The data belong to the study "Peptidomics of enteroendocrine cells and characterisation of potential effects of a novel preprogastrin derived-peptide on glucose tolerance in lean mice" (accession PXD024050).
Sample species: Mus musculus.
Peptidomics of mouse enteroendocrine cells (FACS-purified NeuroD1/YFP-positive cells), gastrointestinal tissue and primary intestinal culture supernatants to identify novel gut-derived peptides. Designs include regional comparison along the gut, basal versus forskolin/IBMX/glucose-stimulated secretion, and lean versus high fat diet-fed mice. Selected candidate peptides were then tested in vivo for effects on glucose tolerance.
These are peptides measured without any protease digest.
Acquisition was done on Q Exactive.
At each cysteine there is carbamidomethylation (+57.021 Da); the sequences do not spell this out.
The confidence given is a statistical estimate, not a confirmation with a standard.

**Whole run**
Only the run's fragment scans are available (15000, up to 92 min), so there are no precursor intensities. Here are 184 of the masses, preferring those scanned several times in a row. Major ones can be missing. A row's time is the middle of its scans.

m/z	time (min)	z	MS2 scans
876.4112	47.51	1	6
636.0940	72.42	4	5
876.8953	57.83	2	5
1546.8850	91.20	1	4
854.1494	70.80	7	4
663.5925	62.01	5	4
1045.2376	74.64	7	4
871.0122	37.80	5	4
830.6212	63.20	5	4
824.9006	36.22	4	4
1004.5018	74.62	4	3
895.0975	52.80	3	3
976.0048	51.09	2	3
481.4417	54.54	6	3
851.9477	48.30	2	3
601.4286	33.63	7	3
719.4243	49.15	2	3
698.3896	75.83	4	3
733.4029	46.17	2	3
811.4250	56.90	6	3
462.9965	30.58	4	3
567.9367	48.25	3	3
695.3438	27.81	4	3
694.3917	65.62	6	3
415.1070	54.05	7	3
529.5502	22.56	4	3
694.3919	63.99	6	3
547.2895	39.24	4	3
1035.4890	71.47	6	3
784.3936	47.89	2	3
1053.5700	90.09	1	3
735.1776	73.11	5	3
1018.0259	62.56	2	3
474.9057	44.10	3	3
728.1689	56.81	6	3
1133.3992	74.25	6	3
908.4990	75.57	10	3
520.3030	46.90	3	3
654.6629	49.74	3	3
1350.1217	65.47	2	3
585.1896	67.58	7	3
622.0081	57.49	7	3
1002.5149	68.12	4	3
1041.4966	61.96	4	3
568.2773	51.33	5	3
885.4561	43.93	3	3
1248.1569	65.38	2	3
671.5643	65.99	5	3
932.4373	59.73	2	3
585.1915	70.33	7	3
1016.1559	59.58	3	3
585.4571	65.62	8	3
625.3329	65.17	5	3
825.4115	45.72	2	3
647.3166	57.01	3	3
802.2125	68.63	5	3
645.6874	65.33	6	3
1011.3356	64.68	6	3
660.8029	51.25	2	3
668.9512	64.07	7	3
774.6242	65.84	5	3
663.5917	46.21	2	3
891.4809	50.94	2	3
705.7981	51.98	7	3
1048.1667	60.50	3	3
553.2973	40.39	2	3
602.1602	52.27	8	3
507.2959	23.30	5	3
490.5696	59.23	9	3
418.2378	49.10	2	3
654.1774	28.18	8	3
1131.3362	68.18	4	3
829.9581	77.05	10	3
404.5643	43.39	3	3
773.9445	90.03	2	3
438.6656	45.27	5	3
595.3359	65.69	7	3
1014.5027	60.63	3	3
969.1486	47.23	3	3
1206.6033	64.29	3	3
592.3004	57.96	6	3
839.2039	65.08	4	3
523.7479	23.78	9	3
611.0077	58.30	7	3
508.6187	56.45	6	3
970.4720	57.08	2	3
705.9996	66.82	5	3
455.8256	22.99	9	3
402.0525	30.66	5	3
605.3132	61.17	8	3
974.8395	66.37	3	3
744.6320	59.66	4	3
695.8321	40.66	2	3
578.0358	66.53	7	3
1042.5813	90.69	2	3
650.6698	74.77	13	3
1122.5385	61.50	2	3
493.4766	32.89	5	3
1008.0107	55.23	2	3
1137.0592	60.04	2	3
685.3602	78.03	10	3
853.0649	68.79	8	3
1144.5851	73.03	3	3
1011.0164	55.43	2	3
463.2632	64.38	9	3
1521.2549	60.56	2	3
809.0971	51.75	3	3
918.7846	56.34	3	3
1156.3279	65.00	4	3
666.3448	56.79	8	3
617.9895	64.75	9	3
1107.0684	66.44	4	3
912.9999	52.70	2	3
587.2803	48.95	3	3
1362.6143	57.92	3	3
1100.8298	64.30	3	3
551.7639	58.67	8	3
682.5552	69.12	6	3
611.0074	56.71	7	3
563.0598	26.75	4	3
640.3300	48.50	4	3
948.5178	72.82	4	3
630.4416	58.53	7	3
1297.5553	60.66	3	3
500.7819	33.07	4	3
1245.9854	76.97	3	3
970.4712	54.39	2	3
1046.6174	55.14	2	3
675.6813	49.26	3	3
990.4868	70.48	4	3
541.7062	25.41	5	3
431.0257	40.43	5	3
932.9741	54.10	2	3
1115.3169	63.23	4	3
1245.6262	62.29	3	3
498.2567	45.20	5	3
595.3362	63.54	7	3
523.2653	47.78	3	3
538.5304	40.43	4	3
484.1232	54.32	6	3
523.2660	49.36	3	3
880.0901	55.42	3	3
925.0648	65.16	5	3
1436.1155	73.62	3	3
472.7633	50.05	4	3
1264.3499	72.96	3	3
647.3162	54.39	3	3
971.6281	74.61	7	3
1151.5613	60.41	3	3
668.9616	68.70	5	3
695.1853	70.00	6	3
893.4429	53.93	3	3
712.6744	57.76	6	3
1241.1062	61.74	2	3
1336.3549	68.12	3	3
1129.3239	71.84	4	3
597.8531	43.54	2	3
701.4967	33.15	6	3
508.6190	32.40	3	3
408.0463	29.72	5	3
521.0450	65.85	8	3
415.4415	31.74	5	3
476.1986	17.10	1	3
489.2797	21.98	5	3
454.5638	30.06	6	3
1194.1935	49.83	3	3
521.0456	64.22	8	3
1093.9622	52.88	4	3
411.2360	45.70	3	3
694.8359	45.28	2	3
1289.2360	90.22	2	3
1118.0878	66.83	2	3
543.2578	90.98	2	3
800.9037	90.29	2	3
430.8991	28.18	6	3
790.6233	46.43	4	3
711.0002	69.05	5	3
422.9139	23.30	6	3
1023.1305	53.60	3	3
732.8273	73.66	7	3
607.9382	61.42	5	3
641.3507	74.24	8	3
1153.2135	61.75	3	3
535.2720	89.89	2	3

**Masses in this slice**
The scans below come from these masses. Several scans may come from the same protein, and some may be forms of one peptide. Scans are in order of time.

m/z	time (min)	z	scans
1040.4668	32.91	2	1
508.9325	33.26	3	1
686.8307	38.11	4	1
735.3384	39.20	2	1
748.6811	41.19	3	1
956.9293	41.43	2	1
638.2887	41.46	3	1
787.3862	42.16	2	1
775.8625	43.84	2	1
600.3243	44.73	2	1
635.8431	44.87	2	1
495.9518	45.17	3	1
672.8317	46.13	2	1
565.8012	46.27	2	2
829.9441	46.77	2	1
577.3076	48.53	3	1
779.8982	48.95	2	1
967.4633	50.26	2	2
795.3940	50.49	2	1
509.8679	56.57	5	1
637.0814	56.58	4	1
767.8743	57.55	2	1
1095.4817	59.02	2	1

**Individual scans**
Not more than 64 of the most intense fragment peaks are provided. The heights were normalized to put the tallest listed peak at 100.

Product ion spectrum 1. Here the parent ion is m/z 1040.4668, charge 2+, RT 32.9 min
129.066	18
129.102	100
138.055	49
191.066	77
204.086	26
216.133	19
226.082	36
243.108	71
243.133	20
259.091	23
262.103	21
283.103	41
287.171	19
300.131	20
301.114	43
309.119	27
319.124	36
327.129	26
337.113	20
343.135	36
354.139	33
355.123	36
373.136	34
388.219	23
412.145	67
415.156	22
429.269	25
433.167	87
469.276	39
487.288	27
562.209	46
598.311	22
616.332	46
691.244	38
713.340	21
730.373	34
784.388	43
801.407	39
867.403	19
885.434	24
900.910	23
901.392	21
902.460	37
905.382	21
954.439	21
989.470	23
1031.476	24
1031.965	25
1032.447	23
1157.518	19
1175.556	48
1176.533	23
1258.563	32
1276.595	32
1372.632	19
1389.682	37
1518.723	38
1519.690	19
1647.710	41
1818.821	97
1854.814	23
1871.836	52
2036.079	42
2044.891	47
Identified fragments: 191.066 [y2]; 262.103 [y3]; 319.124 [y4]; 433.167 [y5]; 562.209 [y6]; 691.244 [y7]; 905.382 [y9]; 287.171 [b3]; 388.219 [b4]; 487.288 [b5]; 616.332 [b6]; 730.373 [b7]; 801.407 [b8]; 902.460 [b9]; 1175.556 [b12]; 1276.595 [b13]; 1389.682 [b14]; 1518.723 [b15]; 1818.821 [b18]; 301.114 [y4-H2O]; 415.156 [y5-H2O]; 469.276 [b5-H2O]; 713.340 [b7-NH3]; 784.388 [b8-NH3]; 885.434 [b9-NH3]; 900.910 [b18-H2O 2+]; 129.066 [internal GA]; 216.133 [internal SK]; 243.108 [internal NGA]; 243.133 [internal LE]; 259.091 [internal EE]; 300.131 [internal NGAG]; 355.123 [internal EEN-H2O]; 373.136 [internal EEN]
Candidate: ASKTVENATSGETLEENGAGD
Posterior probability: 0.99
Other candidates: -

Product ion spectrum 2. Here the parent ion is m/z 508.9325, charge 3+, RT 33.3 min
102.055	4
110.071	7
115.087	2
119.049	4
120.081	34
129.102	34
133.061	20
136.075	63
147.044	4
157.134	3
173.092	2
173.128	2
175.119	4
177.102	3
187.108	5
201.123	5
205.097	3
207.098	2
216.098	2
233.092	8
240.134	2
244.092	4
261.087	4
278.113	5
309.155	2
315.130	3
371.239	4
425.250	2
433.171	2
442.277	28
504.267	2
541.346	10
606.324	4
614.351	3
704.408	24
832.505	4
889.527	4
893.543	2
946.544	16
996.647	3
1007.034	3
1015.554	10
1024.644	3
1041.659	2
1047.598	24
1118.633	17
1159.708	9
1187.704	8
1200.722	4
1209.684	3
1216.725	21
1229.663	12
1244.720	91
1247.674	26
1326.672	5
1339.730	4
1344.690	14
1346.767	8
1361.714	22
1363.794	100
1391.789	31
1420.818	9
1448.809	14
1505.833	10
Identified fragments: 442.277 [y4]; 541.346 [y5]; 704.408 [y6]; 832.505 [y7]; 889.527 [y8]; 946.544 [y9]; 1047.598 [y10]; 1118.633 [y11]; 1247.674 [y12]; 1361.714 [y13]; 278.113 [b2]; 425.250 [y4-NH3]; 1229.663 [y12-H2O]; 1344.690 [y13-NH3]; 261.087 [b2-NH3]; 216.098 [internal TGG]; 315.130 [internal NEA]; 102.055 [Imm-E]; 136.075 [Imm-Y]
Candidate: YNEATGGKYVPRAV
Posterior probability: 0.99
Other candidates: -

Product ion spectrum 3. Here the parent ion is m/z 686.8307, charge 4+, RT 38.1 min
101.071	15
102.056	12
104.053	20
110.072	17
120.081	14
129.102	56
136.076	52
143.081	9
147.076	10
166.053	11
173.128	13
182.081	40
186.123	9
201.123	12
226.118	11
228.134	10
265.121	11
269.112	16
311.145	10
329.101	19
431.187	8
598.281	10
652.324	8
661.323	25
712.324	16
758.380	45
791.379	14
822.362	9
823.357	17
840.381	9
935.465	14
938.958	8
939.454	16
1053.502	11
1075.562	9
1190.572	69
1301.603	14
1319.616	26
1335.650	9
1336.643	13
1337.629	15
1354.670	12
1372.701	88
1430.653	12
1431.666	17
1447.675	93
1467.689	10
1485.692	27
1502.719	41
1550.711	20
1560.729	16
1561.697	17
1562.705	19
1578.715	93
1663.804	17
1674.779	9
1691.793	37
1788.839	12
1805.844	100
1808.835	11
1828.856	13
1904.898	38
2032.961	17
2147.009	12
Identified fragments: 182.081 [y1]; 269.112 [y2]; 598.281 [y5]; 712.324 [y6]; 840.381 [y7]; 939.454 [y8]; 1053.502 [y9]; 1190.572 [b10]; 1319.616 [b11]; 1447.675 [b12]; 1578.715 [b13]; 1691.793 [b14]; 1805.844 [b15]; 1904.898 [b16]; 2032.961 [b17]; 2147.009 [b18]; 822.362 [y7-H2O]; 823.357 [y7-NH3]; 1301.603 [b11-H2O]; 1430.653 [b12-NH3]; 1561.697 [b13-NH3]; 1674.779 [b14-NH3]; 1550.711 [a13]; 1663.804 [a14]; 228.134 [internal LN]; 101.071 [Imm-Q]; 102.056 [Imm-E]; 104.053 [Imm-M]; 136.076 [Imm-Y]; 1431.666 [b12-NH3 isotope]; 1562.705 [b13-NH3 isotope]
Candidate: RGRMSMKEVDEQMLNVQNKNSSY
Posterior probability: 0.99
Other candidates: -

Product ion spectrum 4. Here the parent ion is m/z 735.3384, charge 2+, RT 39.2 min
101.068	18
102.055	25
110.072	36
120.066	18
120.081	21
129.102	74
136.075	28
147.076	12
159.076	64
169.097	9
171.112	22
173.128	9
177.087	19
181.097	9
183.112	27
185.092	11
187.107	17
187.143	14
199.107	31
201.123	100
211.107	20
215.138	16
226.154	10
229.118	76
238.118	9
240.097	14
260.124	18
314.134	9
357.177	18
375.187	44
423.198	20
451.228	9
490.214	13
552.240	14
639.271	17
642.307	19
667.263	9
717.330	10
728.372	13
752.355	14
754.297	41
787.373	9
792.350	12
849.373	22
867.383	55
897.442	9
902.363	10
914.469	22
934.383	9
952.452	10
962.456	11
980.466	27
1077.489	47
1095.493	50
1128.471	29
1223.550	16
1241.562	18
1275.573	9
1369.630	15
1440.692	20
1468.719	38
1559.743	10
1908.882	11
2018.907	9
Identified fragments: 120.066 [y1]; 177.087 [y2]; 375.187 [y4]; 490.214 [y5]; 1128.471 [y11]; 1241.562 [y12]; 229.118 [b2]; 867.383 [b8]; 980.466 [b9]; 1095.493 [b10]; 159.076 [y2-H2O]; 260.124 [y3-H2O]; 357.177 [y4-H2O]; 642.307 [y7-H2O]; 1223.550 [y12-H2O]; 211.107 [b2-H2O]; 792.350 [b7-H2O]; 849.373 [b8-H2O]; 962.456 [b9-H2O]; 1077.489 [b10-H2O]; 1275.573 [b12-H2O]; 102.055 [a1]; 201.123 [a2]; 171.112 [internal GI]; 181.097 [internal PT-H2O]; 199.107 [internal PT]; 314.134 [internal DPT]; 423.198 [internal HGID]; 110.072 [Imm-H]
Candidate: EVISDEHGIDPTGT
Posterior probability: 0.99
Other candidates: -

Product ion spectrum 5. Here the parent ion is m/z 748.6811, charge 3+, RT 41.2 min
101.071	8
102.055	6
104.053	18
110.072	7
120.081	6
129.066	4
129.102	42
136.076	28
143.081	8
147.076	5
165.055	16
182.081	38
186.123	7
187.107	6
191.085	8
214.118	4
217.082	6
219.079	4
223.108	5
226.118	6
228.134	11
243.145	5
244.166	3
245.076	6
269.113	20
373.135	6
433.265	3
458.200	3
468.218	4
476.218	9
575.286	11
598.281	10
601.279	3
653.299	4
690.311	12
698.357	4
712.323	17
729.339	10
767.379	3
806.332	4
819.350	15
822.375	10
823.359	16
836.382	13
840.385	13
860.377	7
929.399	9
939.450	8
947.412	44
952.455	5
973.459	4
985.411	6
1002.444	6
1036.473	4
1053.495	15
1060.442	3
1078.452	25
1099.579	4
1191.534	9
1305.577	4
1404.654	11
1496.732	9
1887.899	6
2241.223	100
Relative to scan 3, this peptide measures about 500.27 Da lighter. Recurring here: that scan's y1, y2, y5, y6, y7, y8 and y9. Shifted by that mass: that scan's b10 to 690.311 (b6 here), b11 to 819.350 (b7 here), b12 to 947.412 (b8 here), b13 to 1078.452 (b9 here), b14 to 1191.534 (b10 here).
Identified fragments: 182.081 [y1]; 269.113 [y2]; 598.281 [y5]; 712.323 [y6]; 840.385 [y7]; 939.450 [y8]; 1053.495 [y9]; 219.079 [b2]; 476.218 [b4]; 575.286 [b5]; 690.311 [b6]; 819.350 [b7]; 947.412 [b8]; 1078.452 [b9]; 1191.534 [b10]; 1305.577 [b11]; 653.299 [b11 2+]; 1404.654 [b12]; 822.375 [y7-H2O]; 823.359 [y7-NH3]; 1036.473 [y9-NH3]; 929.399 [b8-H2O]; 1060.442 [b9-H2O]; 191.085 [a2]; 186.123 [internal NV-CO]; 214.118 [internal NV]; 217.082 [internal DE-CO]; 228.134 [internal LN]; 243.145 [internal NK]; 245.076 [internal DE]; 373.135 [internal DEQ]; 101.071 [Imm-Q]; 102.055 [Imm-E]; 104.053 [Imm-M]; 136.076 [Imm-Y]
Candidate: SMKEVDEQMLNVQNKNSSY
Posterior probability: 0.99
Other candidates: -

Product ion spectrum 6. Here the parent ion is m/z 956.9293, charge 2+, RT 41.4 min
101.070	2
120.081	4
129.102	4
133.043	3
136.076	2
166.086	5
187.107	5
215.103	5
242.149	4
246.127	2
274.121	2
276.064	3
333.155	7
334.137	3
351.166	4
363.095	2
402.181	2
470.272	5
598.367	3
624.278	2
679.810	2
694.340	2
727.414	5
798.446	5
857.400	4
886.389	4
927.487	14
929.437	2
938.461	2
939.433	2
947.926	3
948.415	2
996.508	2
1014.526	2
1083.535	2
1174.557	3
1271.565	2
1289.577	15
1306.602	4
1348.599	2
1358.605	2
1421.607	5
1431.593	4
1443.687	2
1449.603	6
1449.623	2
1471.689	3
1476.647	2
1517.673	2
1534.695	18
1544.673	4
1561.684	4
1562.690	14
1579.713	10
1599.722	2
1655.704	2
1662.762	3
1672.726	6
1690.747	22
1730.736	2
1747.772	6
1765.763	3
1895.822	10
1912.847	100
Identified fragments: 166.086 [y1]; 351.166 [y3]; 624.278 [y5]; 215.103 [b2]; 470.272 [b4]; 598.367 [b5]; 727.414 [b6]; 798.446 [b7]; 927.487 [b8]; 1014.526 [b9]; 1174.557 [b10]; 1289.577 [b11]; 1449.603 [b12]; 1562.690 [b13]; 1690.747 [b14]; 1747.772 [b15]; 333.155 [y3-H2O]; 334.137 [y3-NH3]; 996.508 [b9-H2O]; 1271.565 [b11-H2O]; 1431.593 [b12-H2O]; 1544.673 [b13-H2O]; 1672.726 [b14-H2O]; 1730.736 [b15-NH3]; 187.107 [a2]; 1421.607 [a12]; 1534.695 [a13]; 1662.762 [a14]; 947.926 [precursor-H2O 2+]; 948.415 [precursor-NH3 2+]; 1912.847 [precursor]; 363.095 [internal SCD]; 402.181 [internal CLQ]; 101.070 [Imm-Q]; 120.081 [Imm-F]; 133.043 [Imm-C(cam)]
Candidate: DVVRKEAESCDCLQGF
Posterior probability: 0.99
Other candidates: -

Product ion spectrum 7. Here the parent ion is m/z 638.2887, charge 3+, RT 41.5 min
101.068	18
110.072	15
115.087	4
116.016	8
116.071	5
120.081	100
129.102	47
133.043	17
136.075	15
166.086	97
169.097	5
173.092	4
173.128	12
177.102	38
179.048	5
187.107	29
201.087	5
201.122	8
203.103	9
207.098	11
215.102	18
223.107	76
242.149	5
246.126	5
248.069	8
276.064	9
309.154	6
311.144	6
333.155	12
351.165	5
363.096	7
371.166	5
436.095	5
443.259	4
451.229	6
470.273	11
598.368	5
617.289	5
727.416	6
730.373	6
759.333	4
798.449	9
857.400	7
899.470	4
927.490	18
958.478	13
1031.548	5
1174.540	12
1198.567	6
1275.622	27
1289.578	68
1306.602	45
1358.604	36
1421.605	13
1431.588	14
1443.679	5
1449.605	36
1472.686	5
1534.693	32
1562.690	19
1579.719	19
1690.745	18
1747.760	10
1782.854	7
Same neutral mass as scan 6, in a different charge state and at about the same time. Recurring here: scan 6's b10, b11, b12, b13, b14, b15, y1 and y3.
Identified fragments: 166.086 [y1]; 223.107 [y2]; 351.165 [y3]; 215.102 [b2]; 470.273 [b4]; 598.368 [b5]; 727.416 [b6]; 798.449 [b7]; 927.490 [b8]; 1174.540 [b10]; 1289.578 [b11]; 1449.605 [b12]; 1562.690 [b13]; 1690.745 [b14]; 1747.760 [b15]; 333.155 [y3-H2O]; 1431.588 [b12-H2O]; 187.107 [a2]; 1421.605 [a12]; 1534.693 [a13]; 173.092 [internal EA-CO]; 201.087 [internal EA]; 242.149 [internal LQ]; 248.069 [internal SC]; 276.064 [internal CD]; 363.096 [internal SCD]; 436.095 [internal CDC]; 120.081 [Imm-F]; 133.043 [Imm-C(cam)]
Candidate: DVVRKEAESCDCLQGF
Posterior probability: 0.99
Other candidates: -

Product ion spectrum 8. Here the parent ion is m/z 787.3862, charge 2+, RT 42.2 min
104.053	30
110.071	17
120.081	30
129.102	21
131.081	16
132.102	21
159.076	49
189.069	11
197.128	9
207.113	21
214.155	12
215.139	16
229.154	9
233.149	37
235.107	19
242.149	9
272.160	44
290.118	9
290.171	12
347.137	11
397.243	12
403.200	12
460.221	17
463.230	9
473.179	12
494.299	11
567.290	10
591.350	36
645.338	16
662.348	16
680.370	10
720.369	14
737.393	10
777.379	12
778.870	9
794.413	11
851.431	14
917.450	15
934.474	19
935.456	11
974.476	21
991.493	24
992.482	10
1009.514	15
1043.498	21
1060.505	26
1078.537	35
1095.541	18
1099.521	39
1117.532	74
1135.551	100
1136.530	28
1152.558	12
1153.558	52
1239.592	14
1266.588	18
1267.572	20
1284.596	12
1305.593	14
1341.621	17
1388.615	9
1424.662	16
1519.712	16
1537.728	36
Identified fragments: 132.102 [y1]; 233.149 [y2]; 290.171 [y3]; 242.149 [b2]; 567.290 [b5]; 680.370 [b6]; 737.393 [b7]; 794.413 [b8]; 851.431 [b9]; 1153.558 [b13]; 1284.596 [b14]; 1341.621 [b15]; 215.139 [y2-H2O]; 272.160 [y3-H2O]; 403.200 [y4-H2O]; 460.221 [y5-H2O]; 463.230 [b4-NH3]; 720.369 [b7-NH3]; 934.474 [b10-H2O]; 935.456 [b10-NH3]; 991.493 [b11-H2O]; 992.482 [b11-NH3]; 1135.551 [b13-H2O]; 1136.530 [b13-NH3]; 1266.588 [b14-H2O]; 1267.572 [b14-NH3]; 1424.662 [b16-H2O]; 214.155 [a2]; 778.870 [precursor-NH3 2+]; 131.081 [internal GT-CO]; 159.076 [internal GT]; 189.069 [internal GM]; 290.118 [internal MGT]; 347.137 [internal GMGT]; 104.053 [Imm-M]; 110.071 [Imm-H]
Candidate: QLTHSLGGGTGSGMGTL
Posterior probability: 0.99
Other candidates: -

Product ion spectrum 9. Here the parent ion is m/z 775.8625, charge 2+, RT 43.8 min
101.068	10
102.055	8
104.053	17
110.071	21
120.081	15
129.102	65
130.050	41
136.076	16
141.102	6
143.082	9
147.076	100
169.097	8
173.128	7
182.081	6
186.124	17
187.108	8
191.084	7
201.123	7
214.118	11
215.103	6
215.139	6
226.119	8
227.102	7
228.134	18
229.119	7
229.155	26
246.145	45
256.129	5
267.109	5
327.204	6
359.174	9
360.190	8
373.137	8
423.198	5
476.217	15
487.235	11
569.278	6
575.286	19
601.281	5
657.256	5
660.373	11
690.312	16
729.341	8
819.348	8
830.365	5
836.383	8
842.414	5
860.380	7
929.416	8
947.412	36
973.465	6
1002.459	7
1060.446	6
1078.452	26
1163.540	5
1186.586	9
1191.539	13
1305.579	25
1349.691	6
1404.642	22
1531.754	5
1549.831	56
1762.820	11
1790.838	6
Against scan 5, this peptide measures about 693.31 Da lighter. The peaks in common include scan 5's b5, b6, b7, b8, b9, b10, b11 and b12. Shifted by that mass: that scan's y7 to 147.076 (y1 here), y8 to 246.145 (y2 here), y9 to 360.190 (y3 here).
Identified fragments: 147.076 [y1]; 246.145 [y2]; 360.190 [y3]; 476.217 [b4]; 575.286 [b5]; 690.312 [b6]; 819.348 [b7]; 947.412 [b8]; 1078.452 [b9]; 1191.539 [b10]; 1305.579 [b11]; 1404.642 [b12]; 130.050 [y1-NH3]; 228.134 [y2-H2O]; 229.119 [y2-NH3]; 1060.446 [b9-H2O]; 191.084 [a2]; 1163.540 [a10]; 186.124 [internal NV-CO]; 187.108 [internal VD-CO]; 214.118 [internal NV]; 215.103 [internal VD]; 327.204 [internal LNV]; 359.174 [internal MLN]; 373.137 [internal DEQ]; 487.235 [internal QMLN]; 102.055 [Imm-E]; 104.053 [Imm-M]
Candidate: SMKEVDEQMLNVQ
Posterior probability: 0.99
Other candidates: -

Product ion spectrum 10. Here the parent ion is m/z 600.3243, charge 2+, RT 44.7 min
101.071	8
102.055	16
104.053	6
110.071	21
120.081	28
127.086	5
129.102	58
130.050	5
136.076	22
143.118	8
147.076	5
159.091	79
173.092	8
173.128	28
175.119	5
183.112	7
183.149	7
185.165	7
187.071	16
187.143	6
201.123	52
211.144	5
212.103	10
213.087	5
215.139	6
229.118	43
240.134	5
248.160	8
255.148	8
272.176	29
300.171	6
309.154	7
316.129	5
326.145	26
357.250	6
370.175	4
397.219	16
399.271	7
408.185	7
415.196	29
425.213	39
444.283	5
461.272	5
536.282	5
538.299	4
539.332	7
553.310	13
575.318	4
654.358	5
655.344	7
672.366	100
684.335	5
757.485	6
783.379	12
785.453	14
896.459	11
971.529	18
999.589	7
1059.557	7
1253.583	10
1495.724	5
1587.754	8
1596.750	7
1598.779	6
Identified fragments: 248.160 [y2]; 461.272 [y4]; 575.318 [y5]; 672.366 [y6]; 785.453 [y7]; 971.529 [y8]; 229.118 [b2]; 415.196 [b3]; 102.055 [y1-H2O]; 654.358 [y6-H2O]; 655.344 [y6-NH3]; 201.123 [a2]; 183.149 [internal IP-CO]; 211.144 [internal IP]; 212.103 [internal PN]; 272.176 [internal WI-CO]; 300.171 [internal WI]; 316.129 [internal EW]; 326.145 [internal PNN]; 397.219 [internal WIP]; 425.213 [internal PNNV]; 553.310 [internal PNNVK]; 159.091 [Imm-W]
Candidate: VEWIPNNVKT
Posterior probability: 0.99
Other candidates: -

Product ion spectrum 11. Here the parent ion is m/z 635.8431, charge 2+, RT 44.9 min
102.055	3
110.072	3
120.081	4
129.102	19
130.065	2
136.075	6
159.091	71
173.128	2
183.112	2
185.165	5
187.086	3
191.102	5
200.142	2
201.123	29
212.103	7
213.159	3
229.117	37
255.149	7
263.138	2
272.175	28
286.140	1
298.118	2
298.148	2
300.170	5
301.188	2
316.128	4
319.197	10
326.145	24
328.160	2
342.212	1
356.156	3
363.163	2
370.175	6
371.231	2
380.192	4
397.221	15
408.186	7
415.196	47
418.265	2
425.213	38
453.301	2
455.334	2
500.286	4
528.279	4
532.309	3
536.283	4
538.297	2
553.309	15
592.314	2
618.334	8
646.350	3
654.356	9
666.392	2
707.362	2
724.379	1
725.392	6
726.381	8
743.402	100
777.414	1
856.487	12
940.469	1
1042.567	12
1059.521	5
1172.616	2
Compared with scan 10, this peptide measures about 71.04 Da heavier. The peaks in common include that scan's b2 and b3. Shifted by that mass: that scan's y2 to 319.197 (y3 here), y4 to 532.309 (y5 here), y5 to 646.350 (y6 here), y6 to 743.402 (y7 here), y7 to 856.487 (y8 here).
Identified fragments: 191.102 [y2]; 319.197 [y3]; 418.265 [y4]; 532.309 [y5]; 646.350 [y6]; 743.402 [y7]; 856.487 [y8]; 1042.567 [y9]; 229.117 [b2]; 415.196 [b3]; 528.279 [b4]; 301.188 [y3-H2O]; 725.392 [y7-H2O]; 726.381 [y7-NH3]; 201.123 [a2]; 500.286 [a4]; 212.103 [internal PN]; 272.175 [internal WI-CO]; 298.118 [internal EW-H2O]; 300.170 [internal WI]; 316.128 [internal EW]; 326.145 [internal PNN]; 328.160 [internal NNV]; 342.212 [internal NVK]; 397.221 [internal WIP]; 425.213 [internal PNNV]; 553.309 [internal PNNVK]; 654.356 [internal PNNVKT]; 102.055 [Imm-E]; 159.091 [Imm-W]
Candidate: VEWIPNNVKTA
Posterior probability: 0.99
Other candidates: -

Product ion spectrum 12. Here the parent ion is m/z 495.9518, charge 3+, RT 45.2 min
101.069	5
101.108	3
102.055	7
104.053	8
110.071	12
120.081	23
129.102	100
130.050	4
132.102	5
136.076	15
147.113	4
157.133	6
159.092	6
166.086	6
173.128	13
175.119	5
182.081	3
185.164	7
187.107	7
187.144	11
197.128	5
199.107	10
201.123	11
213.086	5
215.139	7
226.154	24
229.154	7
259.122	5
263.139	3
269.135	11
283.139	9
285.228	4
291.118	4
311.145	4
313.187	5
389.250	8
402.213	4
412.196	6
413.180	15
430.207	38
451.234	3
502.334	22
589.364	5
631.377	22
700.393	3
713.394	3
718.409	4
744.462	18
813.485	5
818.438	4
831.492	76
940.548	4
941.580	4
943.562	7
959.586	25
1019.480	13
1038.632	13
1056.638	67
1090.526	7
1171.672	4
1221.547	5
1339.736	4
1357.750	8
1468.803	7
Identified fragments: 132.102 [y1]; 389.250 [y3]; 502.334 [y4]; 631.377 [y5]; 744.462 [y6]; 831.492 [y7]; 959.586 [y8]; 1056.638 [y9]; 1171.672 [y10]; 1357.750 [y11]; 430.207 [b3]; 215.139 [y2-H2O]; 813.485 [y7-H2O]; 941.580 [y8-H2O]; 1038.632 [y9-H2O]; 1339.736 [y11-H2O]; 412.196 [b3-H2O]; 413.180 [b3-NH3]; 101.108 [a1]; 402.213 [a3]; 173.128 [internal SL-CO]; 201.123 [internal SL]; 213.086 [internal DP]; 226.154 [internal PK]; 313.187 [internal PKS]; 102.055 [Imm-E]; 159.092 [Imm-W]
Candidate: KWDPKSLEIRTL
Posterior probability: 0.99
Other candidates: -

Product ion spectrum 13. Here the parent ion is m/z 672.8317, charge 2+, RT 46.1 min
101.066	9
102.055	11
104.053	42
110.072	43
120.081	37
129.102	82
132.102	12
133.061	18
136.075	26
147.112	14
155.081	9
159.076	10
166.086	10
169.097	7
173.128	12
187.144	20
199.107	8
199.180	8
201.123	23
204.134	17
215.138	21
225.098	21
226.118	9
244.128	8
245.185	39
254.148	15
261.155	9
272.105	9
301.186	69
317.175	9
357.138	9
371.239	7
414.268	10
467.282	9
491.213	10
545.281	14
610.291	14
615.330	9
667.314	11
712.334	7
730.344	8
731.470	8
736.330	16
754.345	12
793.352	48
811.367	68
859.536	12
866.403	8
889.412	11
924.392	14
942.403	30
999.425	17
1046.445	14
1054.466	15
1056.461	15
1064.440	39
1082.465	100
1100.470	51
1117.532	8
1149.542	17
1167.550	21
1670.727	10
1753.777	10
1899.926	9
Identified fragments: 132.102 [y1]; 245.185 [y2]; 225.098 [b2]; 610.291 [b7]; 667.314 [b8]; 754.345 [b9]; 811.367 [b10]; 942.403 [b11]; 999.425 [b12]; 1100.470 [b13]; 736.330 [b9-H2O]; 793.352 [b10-H2O]; 924.392 [b11-H2O]; 491.213 [b12-H2O 2+]; 1082.465 [b13-H2O]; 159.076 [internal GT]; 173.128 [internal SL-CO]; 187.144 [internal TL-CO]; 201.123 [internal SL]; 215.138 [internal TL]; 104.053 [Imm-M]; 110.072 [Imm-H]
Candidate: HSLGGGTGSGMGTLL
Posterior probability: 0.99
Other candidates: -

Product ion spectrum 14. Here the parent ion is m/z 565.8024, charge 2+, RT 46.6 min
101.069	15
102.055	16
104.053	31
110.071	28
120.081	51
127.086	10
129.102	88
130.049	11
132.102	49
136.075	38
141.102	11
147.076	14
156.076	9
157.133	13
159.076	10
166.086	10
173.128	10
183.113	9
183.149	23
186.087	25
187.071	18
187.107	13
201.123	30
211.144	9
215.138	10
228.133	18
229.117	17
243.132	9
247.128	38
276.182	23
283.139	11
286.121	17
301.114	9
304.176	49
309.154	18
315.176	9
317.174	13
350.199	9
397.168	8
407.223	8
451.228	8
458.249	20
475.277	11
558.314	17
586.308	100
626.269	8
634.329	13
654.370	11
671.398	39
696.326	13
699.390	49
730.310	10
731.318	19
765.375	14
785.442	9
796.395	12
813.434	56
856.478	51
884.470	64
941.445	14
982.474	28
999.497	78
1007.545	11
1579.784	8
Identified fragments: 132.102 [y1]; 247.128 [y2]; 304.176 [b2]; 458.249 [b4]; 586.308 [b5]; 699.390 [b6]; 350.199 [b6 2+]; 813.434 [b7]; 407.223 [b7 2+]; 884.470 [b8]; 999.497 [b9]; 229.117 [y2-H2O]; 982.474 [b9-NH3]; 276.182 [a2]; 558.314 [a5]; 671.398 [a6]; 785.442 [a7]; 856.478 [a8]; 159.076 [internal AD-CO]; 186.087 [internal GQ]; 187.071 [internal AD]; 228.133 [internal LN]; 283.139 [internal PGQ]; 301.114 [internal NAD]; 120.081 [Imm-F]
Candidate: RFPGQLNADL
Posterior probability: 0.98
Other candidates: -

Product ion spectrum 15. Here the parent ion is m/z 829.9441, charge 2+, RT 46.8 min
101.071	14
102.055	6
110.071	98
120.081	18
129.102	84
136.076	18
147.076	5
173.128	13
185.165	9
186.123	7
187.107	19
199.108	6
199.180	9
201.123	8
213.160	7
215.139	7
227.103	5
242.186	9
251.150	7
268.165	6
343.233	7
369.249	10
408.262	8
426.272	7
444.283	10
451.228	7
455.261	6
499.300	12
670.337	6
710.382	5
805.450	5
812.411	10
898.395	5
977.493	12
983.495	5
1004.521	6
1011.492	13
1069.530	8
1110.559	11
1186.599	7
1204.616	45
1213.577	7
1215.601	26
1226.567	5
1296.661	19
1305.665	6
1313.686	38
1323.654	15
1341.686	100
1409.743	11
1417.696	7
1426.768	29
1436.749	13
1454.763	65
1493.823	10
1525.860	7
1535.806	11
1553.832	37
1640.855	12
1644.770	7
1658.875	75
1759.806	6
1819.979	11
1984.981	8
Identified fragments: 455.261 [y4]; 1215.601 [y11]; 1417.696 [y13]; 242.186 [b2]; 343.233 [b3]; 444.283 [b4]; 805.450 [b7]; 977.493 [b9]; 1204.616 [b11]; 1341.686 [b12]; 1454.763 [b13]; 1553.832 [b14]; 187.107 [y2-H2O]; 426.272 [b4-H2O]; 1436.749 [b13-H2O]; 1313.686 [a12]; 1426.768 [a13]; 1658.875 [precursor]; 185.165 [internal LV-CO]; 199.108 [internal TP]; 213.160 [internal LV]; 215.139 [internal LT]; 251.150 [internal HL]; 110.071 [Imm-H]; 136.076 [Imm-Y]
Candidate: KLTTPTYGDLNHLVS
Posterior probability: 0.99
Other candidates: -

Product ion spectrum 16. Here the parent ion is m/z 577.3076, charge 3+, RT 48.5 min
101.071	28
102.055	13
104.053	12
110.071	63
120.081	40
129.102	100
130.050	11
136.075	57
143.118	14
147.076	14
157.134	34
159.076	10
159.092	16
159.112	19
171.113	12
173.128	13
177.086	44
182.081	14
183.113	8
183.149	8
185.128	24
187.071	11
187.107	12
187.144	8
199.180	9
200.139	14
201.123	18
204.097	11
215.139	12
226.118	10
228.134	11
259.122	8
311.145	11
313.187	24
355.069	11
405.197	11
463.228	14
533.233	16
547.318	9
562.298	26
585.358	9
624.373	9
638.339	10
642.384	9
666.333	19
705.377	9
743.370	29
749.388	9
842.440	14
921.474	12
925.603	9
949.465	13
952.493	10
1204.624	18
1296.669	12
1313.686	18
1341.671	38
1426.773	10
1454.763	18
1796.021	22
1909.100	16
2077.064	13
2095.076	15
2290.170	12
Relative to scan 15, the neutral mass is about 71.03 Da heavier. The peaks in common include scan 15's b11, b12 and b13.
Identified fragments: 177.086 [y2]; 642.384 [b6]; 1204.624 [b11]; 1341.671 [b12]; 1454.763 [b13]; 159.076 [y2-H2O]; 624.373 [b6-H2O]; 313.187 [b6-NH3 2+]; 1313.686 [a12]; 1426.773 [a13]; 110.071 [Imm-H]; 136.075 [Imm-Y]
Candidate: KLTTPTYGDLNHLVSA
Posterior probability: 0.90
Other candidates: -

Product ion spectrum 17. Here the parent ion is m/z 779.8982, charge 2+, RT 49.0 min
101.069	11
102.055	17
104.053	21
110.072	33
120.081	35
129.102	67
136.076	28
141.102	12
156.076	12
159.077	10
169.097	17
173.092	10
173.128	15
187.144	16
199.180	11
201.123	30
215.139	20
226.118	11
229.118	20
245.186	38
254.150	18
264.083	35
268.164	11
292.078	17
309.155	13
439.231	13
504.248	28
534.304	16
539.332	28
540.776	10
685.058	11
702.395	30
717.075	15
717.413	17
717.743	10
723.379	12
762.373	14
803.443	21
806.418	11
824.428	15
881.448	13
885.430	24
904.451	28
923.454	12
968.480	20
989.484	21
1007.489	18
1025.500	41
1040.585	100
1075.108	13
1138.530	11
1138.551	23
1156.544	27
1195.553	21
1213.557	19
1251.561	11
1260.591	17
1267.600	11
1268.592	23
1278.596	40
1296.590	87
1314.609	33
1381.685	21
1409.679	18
Compared with scan 13, the neutral mass is about 214.13 Da heavier. Recurring here: that scan's y2. Moved by the same mass: scan 13's b2 to 439.231 (b4 here), b7 to 824.428 (b9 here), b8 to 881.448 (b10 here), b9 to 968.480 (b11 here), b10 to 1025.500 (b12 here).
Identified fragments: 245.186 [y2]; 1007.489 [y12]; 215.139 [b2]; 439.231 [b4]; 723.379 [b8]; 824.428 [b9]; 881.448 [b10]; 968.480 [b11]; 1025.500 [b12]; 1156.544 [b13]; 1213.557 [b14]; 1314.609 [b15]; 989.484 [y12-H2O]; 806.418 [b9-H2O]; 504.248 [b12-H2O 2+]; 1138.530 [b13-H2O]; 1195.553 [b14-H2O]; 1296.590 [b15-H2O]; 1409.679 [b16-H2O]; 187.144 [a2]; 104.053 [Imm-M]; 110.072 [Imm-H]
Candidate: LTHSLGGGTGSGMGTLL
Posterior probability: 0.99
Other candidates: -

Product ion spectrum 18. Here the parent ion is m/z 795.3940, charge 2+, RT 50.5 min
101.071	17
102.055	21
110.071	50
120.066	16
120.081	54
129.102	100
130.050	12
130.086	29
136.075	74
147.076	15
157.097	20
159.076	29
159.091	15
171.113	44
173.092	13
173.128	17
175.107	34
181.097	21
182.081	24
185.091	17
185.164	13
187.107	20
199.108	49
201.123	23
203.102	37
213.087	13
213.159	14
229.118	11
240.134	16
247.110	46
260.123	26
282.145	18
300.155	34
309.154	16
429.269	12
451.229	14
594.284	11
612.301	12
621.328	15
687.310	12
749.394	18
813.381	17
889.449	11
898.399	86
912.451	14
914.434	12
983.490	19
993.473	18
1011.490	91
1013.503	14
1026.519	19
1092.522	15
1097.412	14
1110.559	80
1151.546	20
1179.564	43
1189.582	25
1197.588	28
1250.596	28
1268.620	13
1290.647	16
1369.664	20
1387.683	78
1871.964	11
Identified fragments: 120.066 [y1]; 1026.519 [y10]; 1189.582 [y11]; 1387.683 [y13]; 203.102 [b2]; 300.155 [b3]; 102.055 [y1-H2O]; 173.092 [y2-H2O]; 260.123 [y3-H2O]; 1369.664 [y13-H2O]; 185.091 [b2-H2O]; 282.145 [b3-H2O]; 175.107 [a2]; 110.071 [Imm-H]; 136.075 [Imm-Y]
Candidate: TTPTYGDLNHLVSAT
Posterior probability: 0.90
Other candidates: -

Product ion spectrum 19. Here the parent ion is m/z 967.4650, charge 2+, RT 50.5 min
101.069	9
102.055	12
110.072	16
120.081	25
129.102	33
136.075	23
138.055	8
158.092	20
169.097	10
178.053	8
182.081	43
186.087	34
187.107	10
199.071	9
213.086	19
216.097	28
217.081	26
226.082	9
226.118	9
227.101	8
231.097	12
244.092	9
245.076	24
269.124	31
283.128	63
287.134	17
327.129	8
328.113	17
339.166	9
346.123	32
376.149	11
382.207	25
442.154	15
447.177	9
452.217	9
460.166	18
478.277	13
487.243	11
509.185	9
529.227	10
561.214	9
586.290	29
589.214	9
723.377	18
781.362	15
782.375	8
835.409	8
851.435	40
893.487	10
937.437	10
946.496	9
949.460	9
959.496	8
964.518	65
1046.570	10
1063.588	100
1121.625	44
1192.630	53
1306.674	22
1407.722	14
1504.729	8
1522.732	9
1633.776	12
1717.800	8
Identified fragments: 182.081 [y1]; 283.128 [y2]; 186.087 [b2]; 287.134 [b3]; 723.377 [b7]; 851.435 [b8]; 964.518 [b9]; 1063.588 [b10]; 1192.630 [b11]; 1306.674 [b12]; 1407.722 [b13]; 509.185 [y4-H2O]; 269.124 [b3-H2O]; 382.207 [b4-H2O]; 1046.570 [b10-NH3]; 1504.729 [b14-H2O]; 1633.776 [b15-H2O]; 158.092 [a2]; 169.097 [internal SV-H2O]; 187.107 [internal SV]; 199.071 [internal TD-H2O]; 213.086 [internal ET-H2O]; 216.097 [internal NT]; 217.081 [internal TD]; 226.082 [internal EN-H2O]; 231.097 [internal ET]; 244.092 [internal EN]; 245.076 [internal DE]; 328.113 [internal TDE-H2O]; 346.123 [internal TDE]; 460.166 [internal ENTD]; 478.277 [internal VHQL]; 101.069 [Imm-Q]; 102.055 [Imm-E]; 110.072 [Imm-H]; 136.075 [Imm-Y]
Candidate: NATLSVHQLVENTDETY
Posterior probability: 0.99
Other candidates: -

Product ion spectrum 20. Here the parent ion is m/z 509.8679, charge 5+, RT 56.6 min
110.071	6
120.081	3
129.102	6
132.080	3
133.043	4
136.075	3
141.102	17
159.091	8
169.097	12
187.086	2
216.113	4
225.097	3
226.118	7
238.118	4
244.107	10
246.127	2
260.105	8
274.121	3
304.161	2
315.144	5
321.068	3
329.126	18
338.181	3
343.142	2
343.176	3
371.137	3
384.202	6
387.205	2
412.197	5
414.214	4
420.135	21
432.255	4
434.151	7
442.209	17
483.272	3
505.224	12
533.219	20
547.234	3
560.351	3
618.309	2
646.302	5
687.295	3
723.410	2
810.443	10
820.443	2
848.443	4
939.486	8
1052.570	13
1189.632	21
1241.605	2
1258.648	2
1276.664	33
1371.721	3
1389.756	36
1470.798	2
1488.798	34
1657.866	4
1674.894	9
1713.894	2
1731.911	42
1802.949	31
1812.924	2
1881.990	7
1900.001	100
Identified fragments: 304.161 [y2]; 432.255 [y3]; 560.351 [y4]; 723.410 [y5]; 810.443 [y6]; 939.486 [y7]; 1052.570 [y8]; 1189.632 [y9]; 1276.664 [y10]; 1389.756 [y11]; 1488.798 [y12]; 1674.894 [y13]; 1731.911 [y14]; 1802.949 [y15]; 1900.001 [y16]; 260.105 [b2]; 420.135 [b3]; 533.219 [b4]; 646.302 [b5]; 1258.648 [y10-H2O]; 1371.721 [y11-H2O]; 1470.798 [y12-H2O]; 1657.866 [y13-NH3]; 1713.894 [y14-H2O]; 1881.990 [y16-H2O]; 505.224 [a4]; 618.309 [a5]; 141.102 [internal PA-CO]; 169.097 [internal PA]; 216.113 [internal GW-CO]; 225.097 [internal SH]; 226.118 [internal PAG]; 244.107 [internal GW]; 246.127 [internal CL-CO]; 274.121 [internal CL]; 315.144 [internal AGW]; 321.068 [internal CC]; 338.181 [internal LSH]; 343.176 [internal GWV]; 387.205 [internal CLL]; 412.197 [internal PAGW]; 414.214 [internal AGWV]; 434.151 [internal CCL]; 547.234 [internal CCLL]; 110.071 [Imm-H]; 133.043 [Imm-C(cam)]; 136.075 [Imm-Y]; 159.091 [Imm-W]
Candidate: VCCLLPAGWVLSHLESYKKRE
Posterior probability: 0.99
Other candidates: -

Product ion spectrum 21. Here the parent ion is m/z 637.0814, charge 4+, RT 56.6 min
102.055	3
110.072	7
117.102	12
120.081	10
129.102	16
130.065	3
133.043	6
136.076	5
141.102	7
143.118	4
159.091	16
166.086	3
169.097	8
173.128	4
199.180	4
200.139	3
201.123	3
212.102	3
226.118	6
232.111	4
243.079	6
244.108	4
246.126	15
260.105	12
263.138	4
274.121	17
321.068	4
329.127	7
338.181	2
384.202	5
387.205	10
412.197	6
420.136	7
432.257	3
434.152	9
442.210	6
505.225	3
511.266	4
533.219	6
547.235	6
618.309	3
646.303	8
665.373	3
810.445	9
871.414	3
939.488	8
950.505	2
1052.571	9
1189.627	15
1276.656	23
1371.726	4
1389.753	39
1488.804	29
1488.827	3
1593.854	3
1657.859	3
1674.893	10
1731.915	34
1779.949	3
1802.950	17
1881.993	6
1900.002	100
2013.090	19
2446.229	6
The same neutral mass as scan 20, at another charge and at about the same time. Recurring here: scan 20's y8, y9, y10, y11, y13, y14, y15 and y16.
Identified fragments: 432.257 [y3]; 810.445 [y6]; 939.488 [y7]; 1052.571 [y8]; 1189.627 [y9]; 1276.656 [y10]; 1389.753 [y11]; 1674.893 [y13]; 1731.915 [y14]; 1802.950 [y15]; 1900.002 [y16]; 950.505 [y16 2+]; 2013.090 [y17]; 2446.229 [y20]; 260.105 [b2]; 420.136 [b3]; 533.219 [b4]; 646.303 [b5]; 871.414 [b8]; 1371.726 [y11-H2O]; 1657.859 [y13-NH3]; 1881.993 [y16-H2O]; 232.111 [a2]; 505.225 [a4]; 618.309 [a5]; 141.102 [internal PA-CO]; 169.097 [internal PA]; 173.128 [internal LS-CO]; 201.123 [internal LS]; 226.118 [internal PAG]; 244.108 [internal GW]; 246.126 [internal CL-CO]; 274.121 [internal CL]; 321.068 [internal CC]; 338.181 [internal LSH]; 387.205 [internal CLL]; 412.197 [internal PAGW]; 434.152 [internal CCL]; 511.266 [internal PAGWV]; 547.235 [internal CCLL]; 102.055 [Imm-E]; 110.072 [Imm-H]; 133.043 [Imm-C(cam)]; 136.076 [Imm-Y]; 159.091 [Imm-W]
Candidate: VCCLLPAGWVLSHLESYKKRE
Posterior probability: 0.99
Other candidates: -

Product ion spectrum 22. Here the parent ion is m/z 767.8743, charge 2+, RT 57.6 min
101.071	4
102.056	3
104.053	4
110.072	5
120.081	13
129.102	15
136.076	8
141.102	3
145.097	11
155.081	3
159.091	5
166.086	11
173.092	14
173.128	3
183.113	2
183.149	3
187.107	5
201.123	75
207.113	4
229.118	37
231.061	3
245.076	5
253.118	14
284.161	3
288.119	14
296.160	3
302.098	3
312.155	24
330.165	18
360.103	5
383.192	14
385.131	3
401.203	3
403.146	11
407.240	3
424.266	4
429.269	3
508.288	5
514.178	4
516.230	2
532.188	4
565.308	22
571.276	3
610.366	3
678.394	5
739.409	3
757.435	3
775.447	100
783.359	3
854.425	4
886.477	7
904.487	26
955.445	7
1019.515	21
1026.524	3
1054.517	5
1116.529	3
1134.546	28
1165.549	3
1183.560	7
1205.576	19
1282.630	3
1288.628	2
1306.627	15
Identified fragments: 166.086 [y1]; 253.118 [y2]; 508.288 [y4]; 565.308 [y5]; 678.394 [y6]; 775.447 [y7]; 904.487 [y8]; 1019.515 [y9]; 1134.546 [y10]; 1205.576 [y11]; 1306.627 [y12]; 229.118 [b2]; 330.165 [b3]; 401.203 [b4]; 516.230 [b5]; 1183.560 [b11]; 1282.630 [b12]; 757.435 [y7-H2O]; 886.477 [y8-H2O]; 1116.529 [y10-H2O]; 1288.628 [y12-H2O]; 312.155 [b3-H2O]; 383.192 [b4-H2O]; 1165.549 [b11-H2O]; 201.123 [a2]; 145.097 [internal TA-CO]; 155.081 [internal TA-H2O]; 173.092 [internal TA]; 187.107 [internal VS]; 231.061 [internal DD]; 245.076 [internal DE]; 288.119 [internal TAD]; 302.098 [internal ADD]; 360.103 [internal DDE]; 403.146 [internal TADD]; 424.266 [internal PLGR]; 610.366 [internal PLGRVS]; 102.056 [Imm-E]; 120.081 [Imm-F]
Candidate: DITADDEPLGRVSF
Posterior probability: 0.99
Other candidates: -

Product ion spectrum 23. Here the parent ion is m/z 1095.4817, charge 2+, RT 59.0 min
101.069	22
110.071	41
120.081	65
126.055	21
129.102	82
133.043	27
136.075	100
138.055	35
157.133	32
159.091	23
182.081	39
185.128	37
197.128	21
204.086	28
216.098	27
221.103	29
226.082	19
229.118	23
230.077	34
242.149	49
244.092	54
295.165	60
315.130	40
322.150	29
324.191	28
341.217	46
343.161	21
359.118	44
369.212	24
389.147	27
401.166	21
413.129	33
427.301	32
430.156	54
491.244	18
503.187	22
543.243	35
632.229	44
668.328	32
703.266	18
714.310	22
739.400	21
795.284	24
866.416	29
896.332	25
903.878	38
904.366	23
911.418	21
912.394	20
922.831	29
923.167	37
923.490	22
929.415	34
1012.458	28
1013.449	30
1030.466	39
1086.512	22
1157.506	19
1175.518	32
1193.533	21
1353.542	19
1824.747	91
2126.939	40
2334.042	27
Identified fragments: 182.081 [y1]; 295.165 [y2]; 242.149 [b2]; 341.217 [b3]; 929.415 [b8]; 1030.466 [b9]; 1193.533 [b10]; 1353.542 [b11]; 1824.747 [b15]; 324.191 [b3-NH3]; 668.328 [b6-NH3]; 911.418 [b8-H2O]; 912.394 [b8-NH3]; 1012.458 [b9-H2O]; 1013.449 [b9-NH3]; 1175.518 [b10-H2O]; 101.069 [a1]; 315.130 [internal NEA]; 343.161 [internal VEN]; 359.118 [internal DNE]; 389.147 [internal CID]; 430.156 [internal DNEA]; 503.187 [internal CIDN]; 133.043 [Imm-C(cam)]; 136.075 [Imm-Y]
Candidate: QLVENTDETYCIDNEALY
Posterior probability: 0.99
Other candidates: -

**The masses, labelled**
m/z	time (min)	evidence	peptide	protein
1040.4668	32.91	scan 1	ASKTVENATSGETLEENGAGD	Pa2g4
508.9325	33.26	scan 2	YNEATGGKYVPRAV	Tubb4b
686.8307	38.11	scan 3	RGRMSMKEVDEQMLNVQNKNSSY	Tubb4b (or a close relative)
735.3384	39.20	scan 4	EVISDEHGIDPTGT	Tubb4b (or a close relative)
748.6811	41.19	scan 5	SMKEVDEQMLNVQNKNSSY	Tubb4b (or a close relative)
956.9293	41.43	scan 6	DVVRKEAESCDCLQGF	Tubb4b (or a close relative)
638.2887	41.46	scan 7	DVVRKEAESCDCLQGF	Tubb4b (or a close relative)
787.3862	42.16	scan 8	QLTHSLGGGTGSGMGTL	Tubb4b (or a close relative)
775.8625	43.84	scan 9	SMKEVDEQMLNVQ	Tubb4b (or a close relative)
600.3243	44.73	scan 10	VEWIPNNVKT	Tubb4b (or a close relative)
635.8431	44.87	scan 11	VEWIPNNVKTA	Tubb4b (or a close relative)
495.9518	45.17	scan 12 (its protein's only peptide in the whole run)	KWDPKSLEIRTL	Ctnna1 (or a close relative) (rests on one peptide)
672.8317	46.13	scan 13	HSLGGGTGSGMGTLL	Tubb4b (or a close relative)
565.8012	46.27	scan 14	RFPGQLNADL	Tubb4b (or a close relative)
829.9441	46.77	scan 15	KLTTPTYGDLNHLVS	Tubb4b (or a close relative)
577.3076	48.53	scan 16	KLTTPTYGDLNHLVSA	Tubb4b (or a close relative)
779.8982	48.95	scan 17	LTHSLGGGTGSGMGTLL	Tubb4b (or a close relative)
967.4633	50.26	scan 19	NATLSVHQLVENTDETY	Tubb4b (or a close relative)
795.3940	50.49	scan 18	TTPTYGDLNHLVSAT	Tubb4b (or a close relative)
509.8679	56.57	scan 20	VCCLLPAGWVLSHLESYKKRE	Cox8a
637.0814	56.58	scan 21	VCCLLPAGWVLSHLESYKKRE	Cox8a
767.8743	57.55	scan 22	DITADDEPLGRVSF	Ppia
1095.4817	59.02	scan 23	QLVENTDETYCIDNEALY	Tubb4b (or a close relative)

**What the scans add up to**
- Scans 2, 3, 4, 5, 6, 7, 8, 9, 10, 11, 13, 14, 15, 16, 17, 18, 19 and 23: 17 peptides of Tubulin beta-4B chain (Tubb4b, P68372). These scans cover residues 22-35, 51-64, 118-151, 184-208, 216-232, 241-250, 318-340 and 342-352 of its 445 residues. 16 of the peptides could also come from a close relative.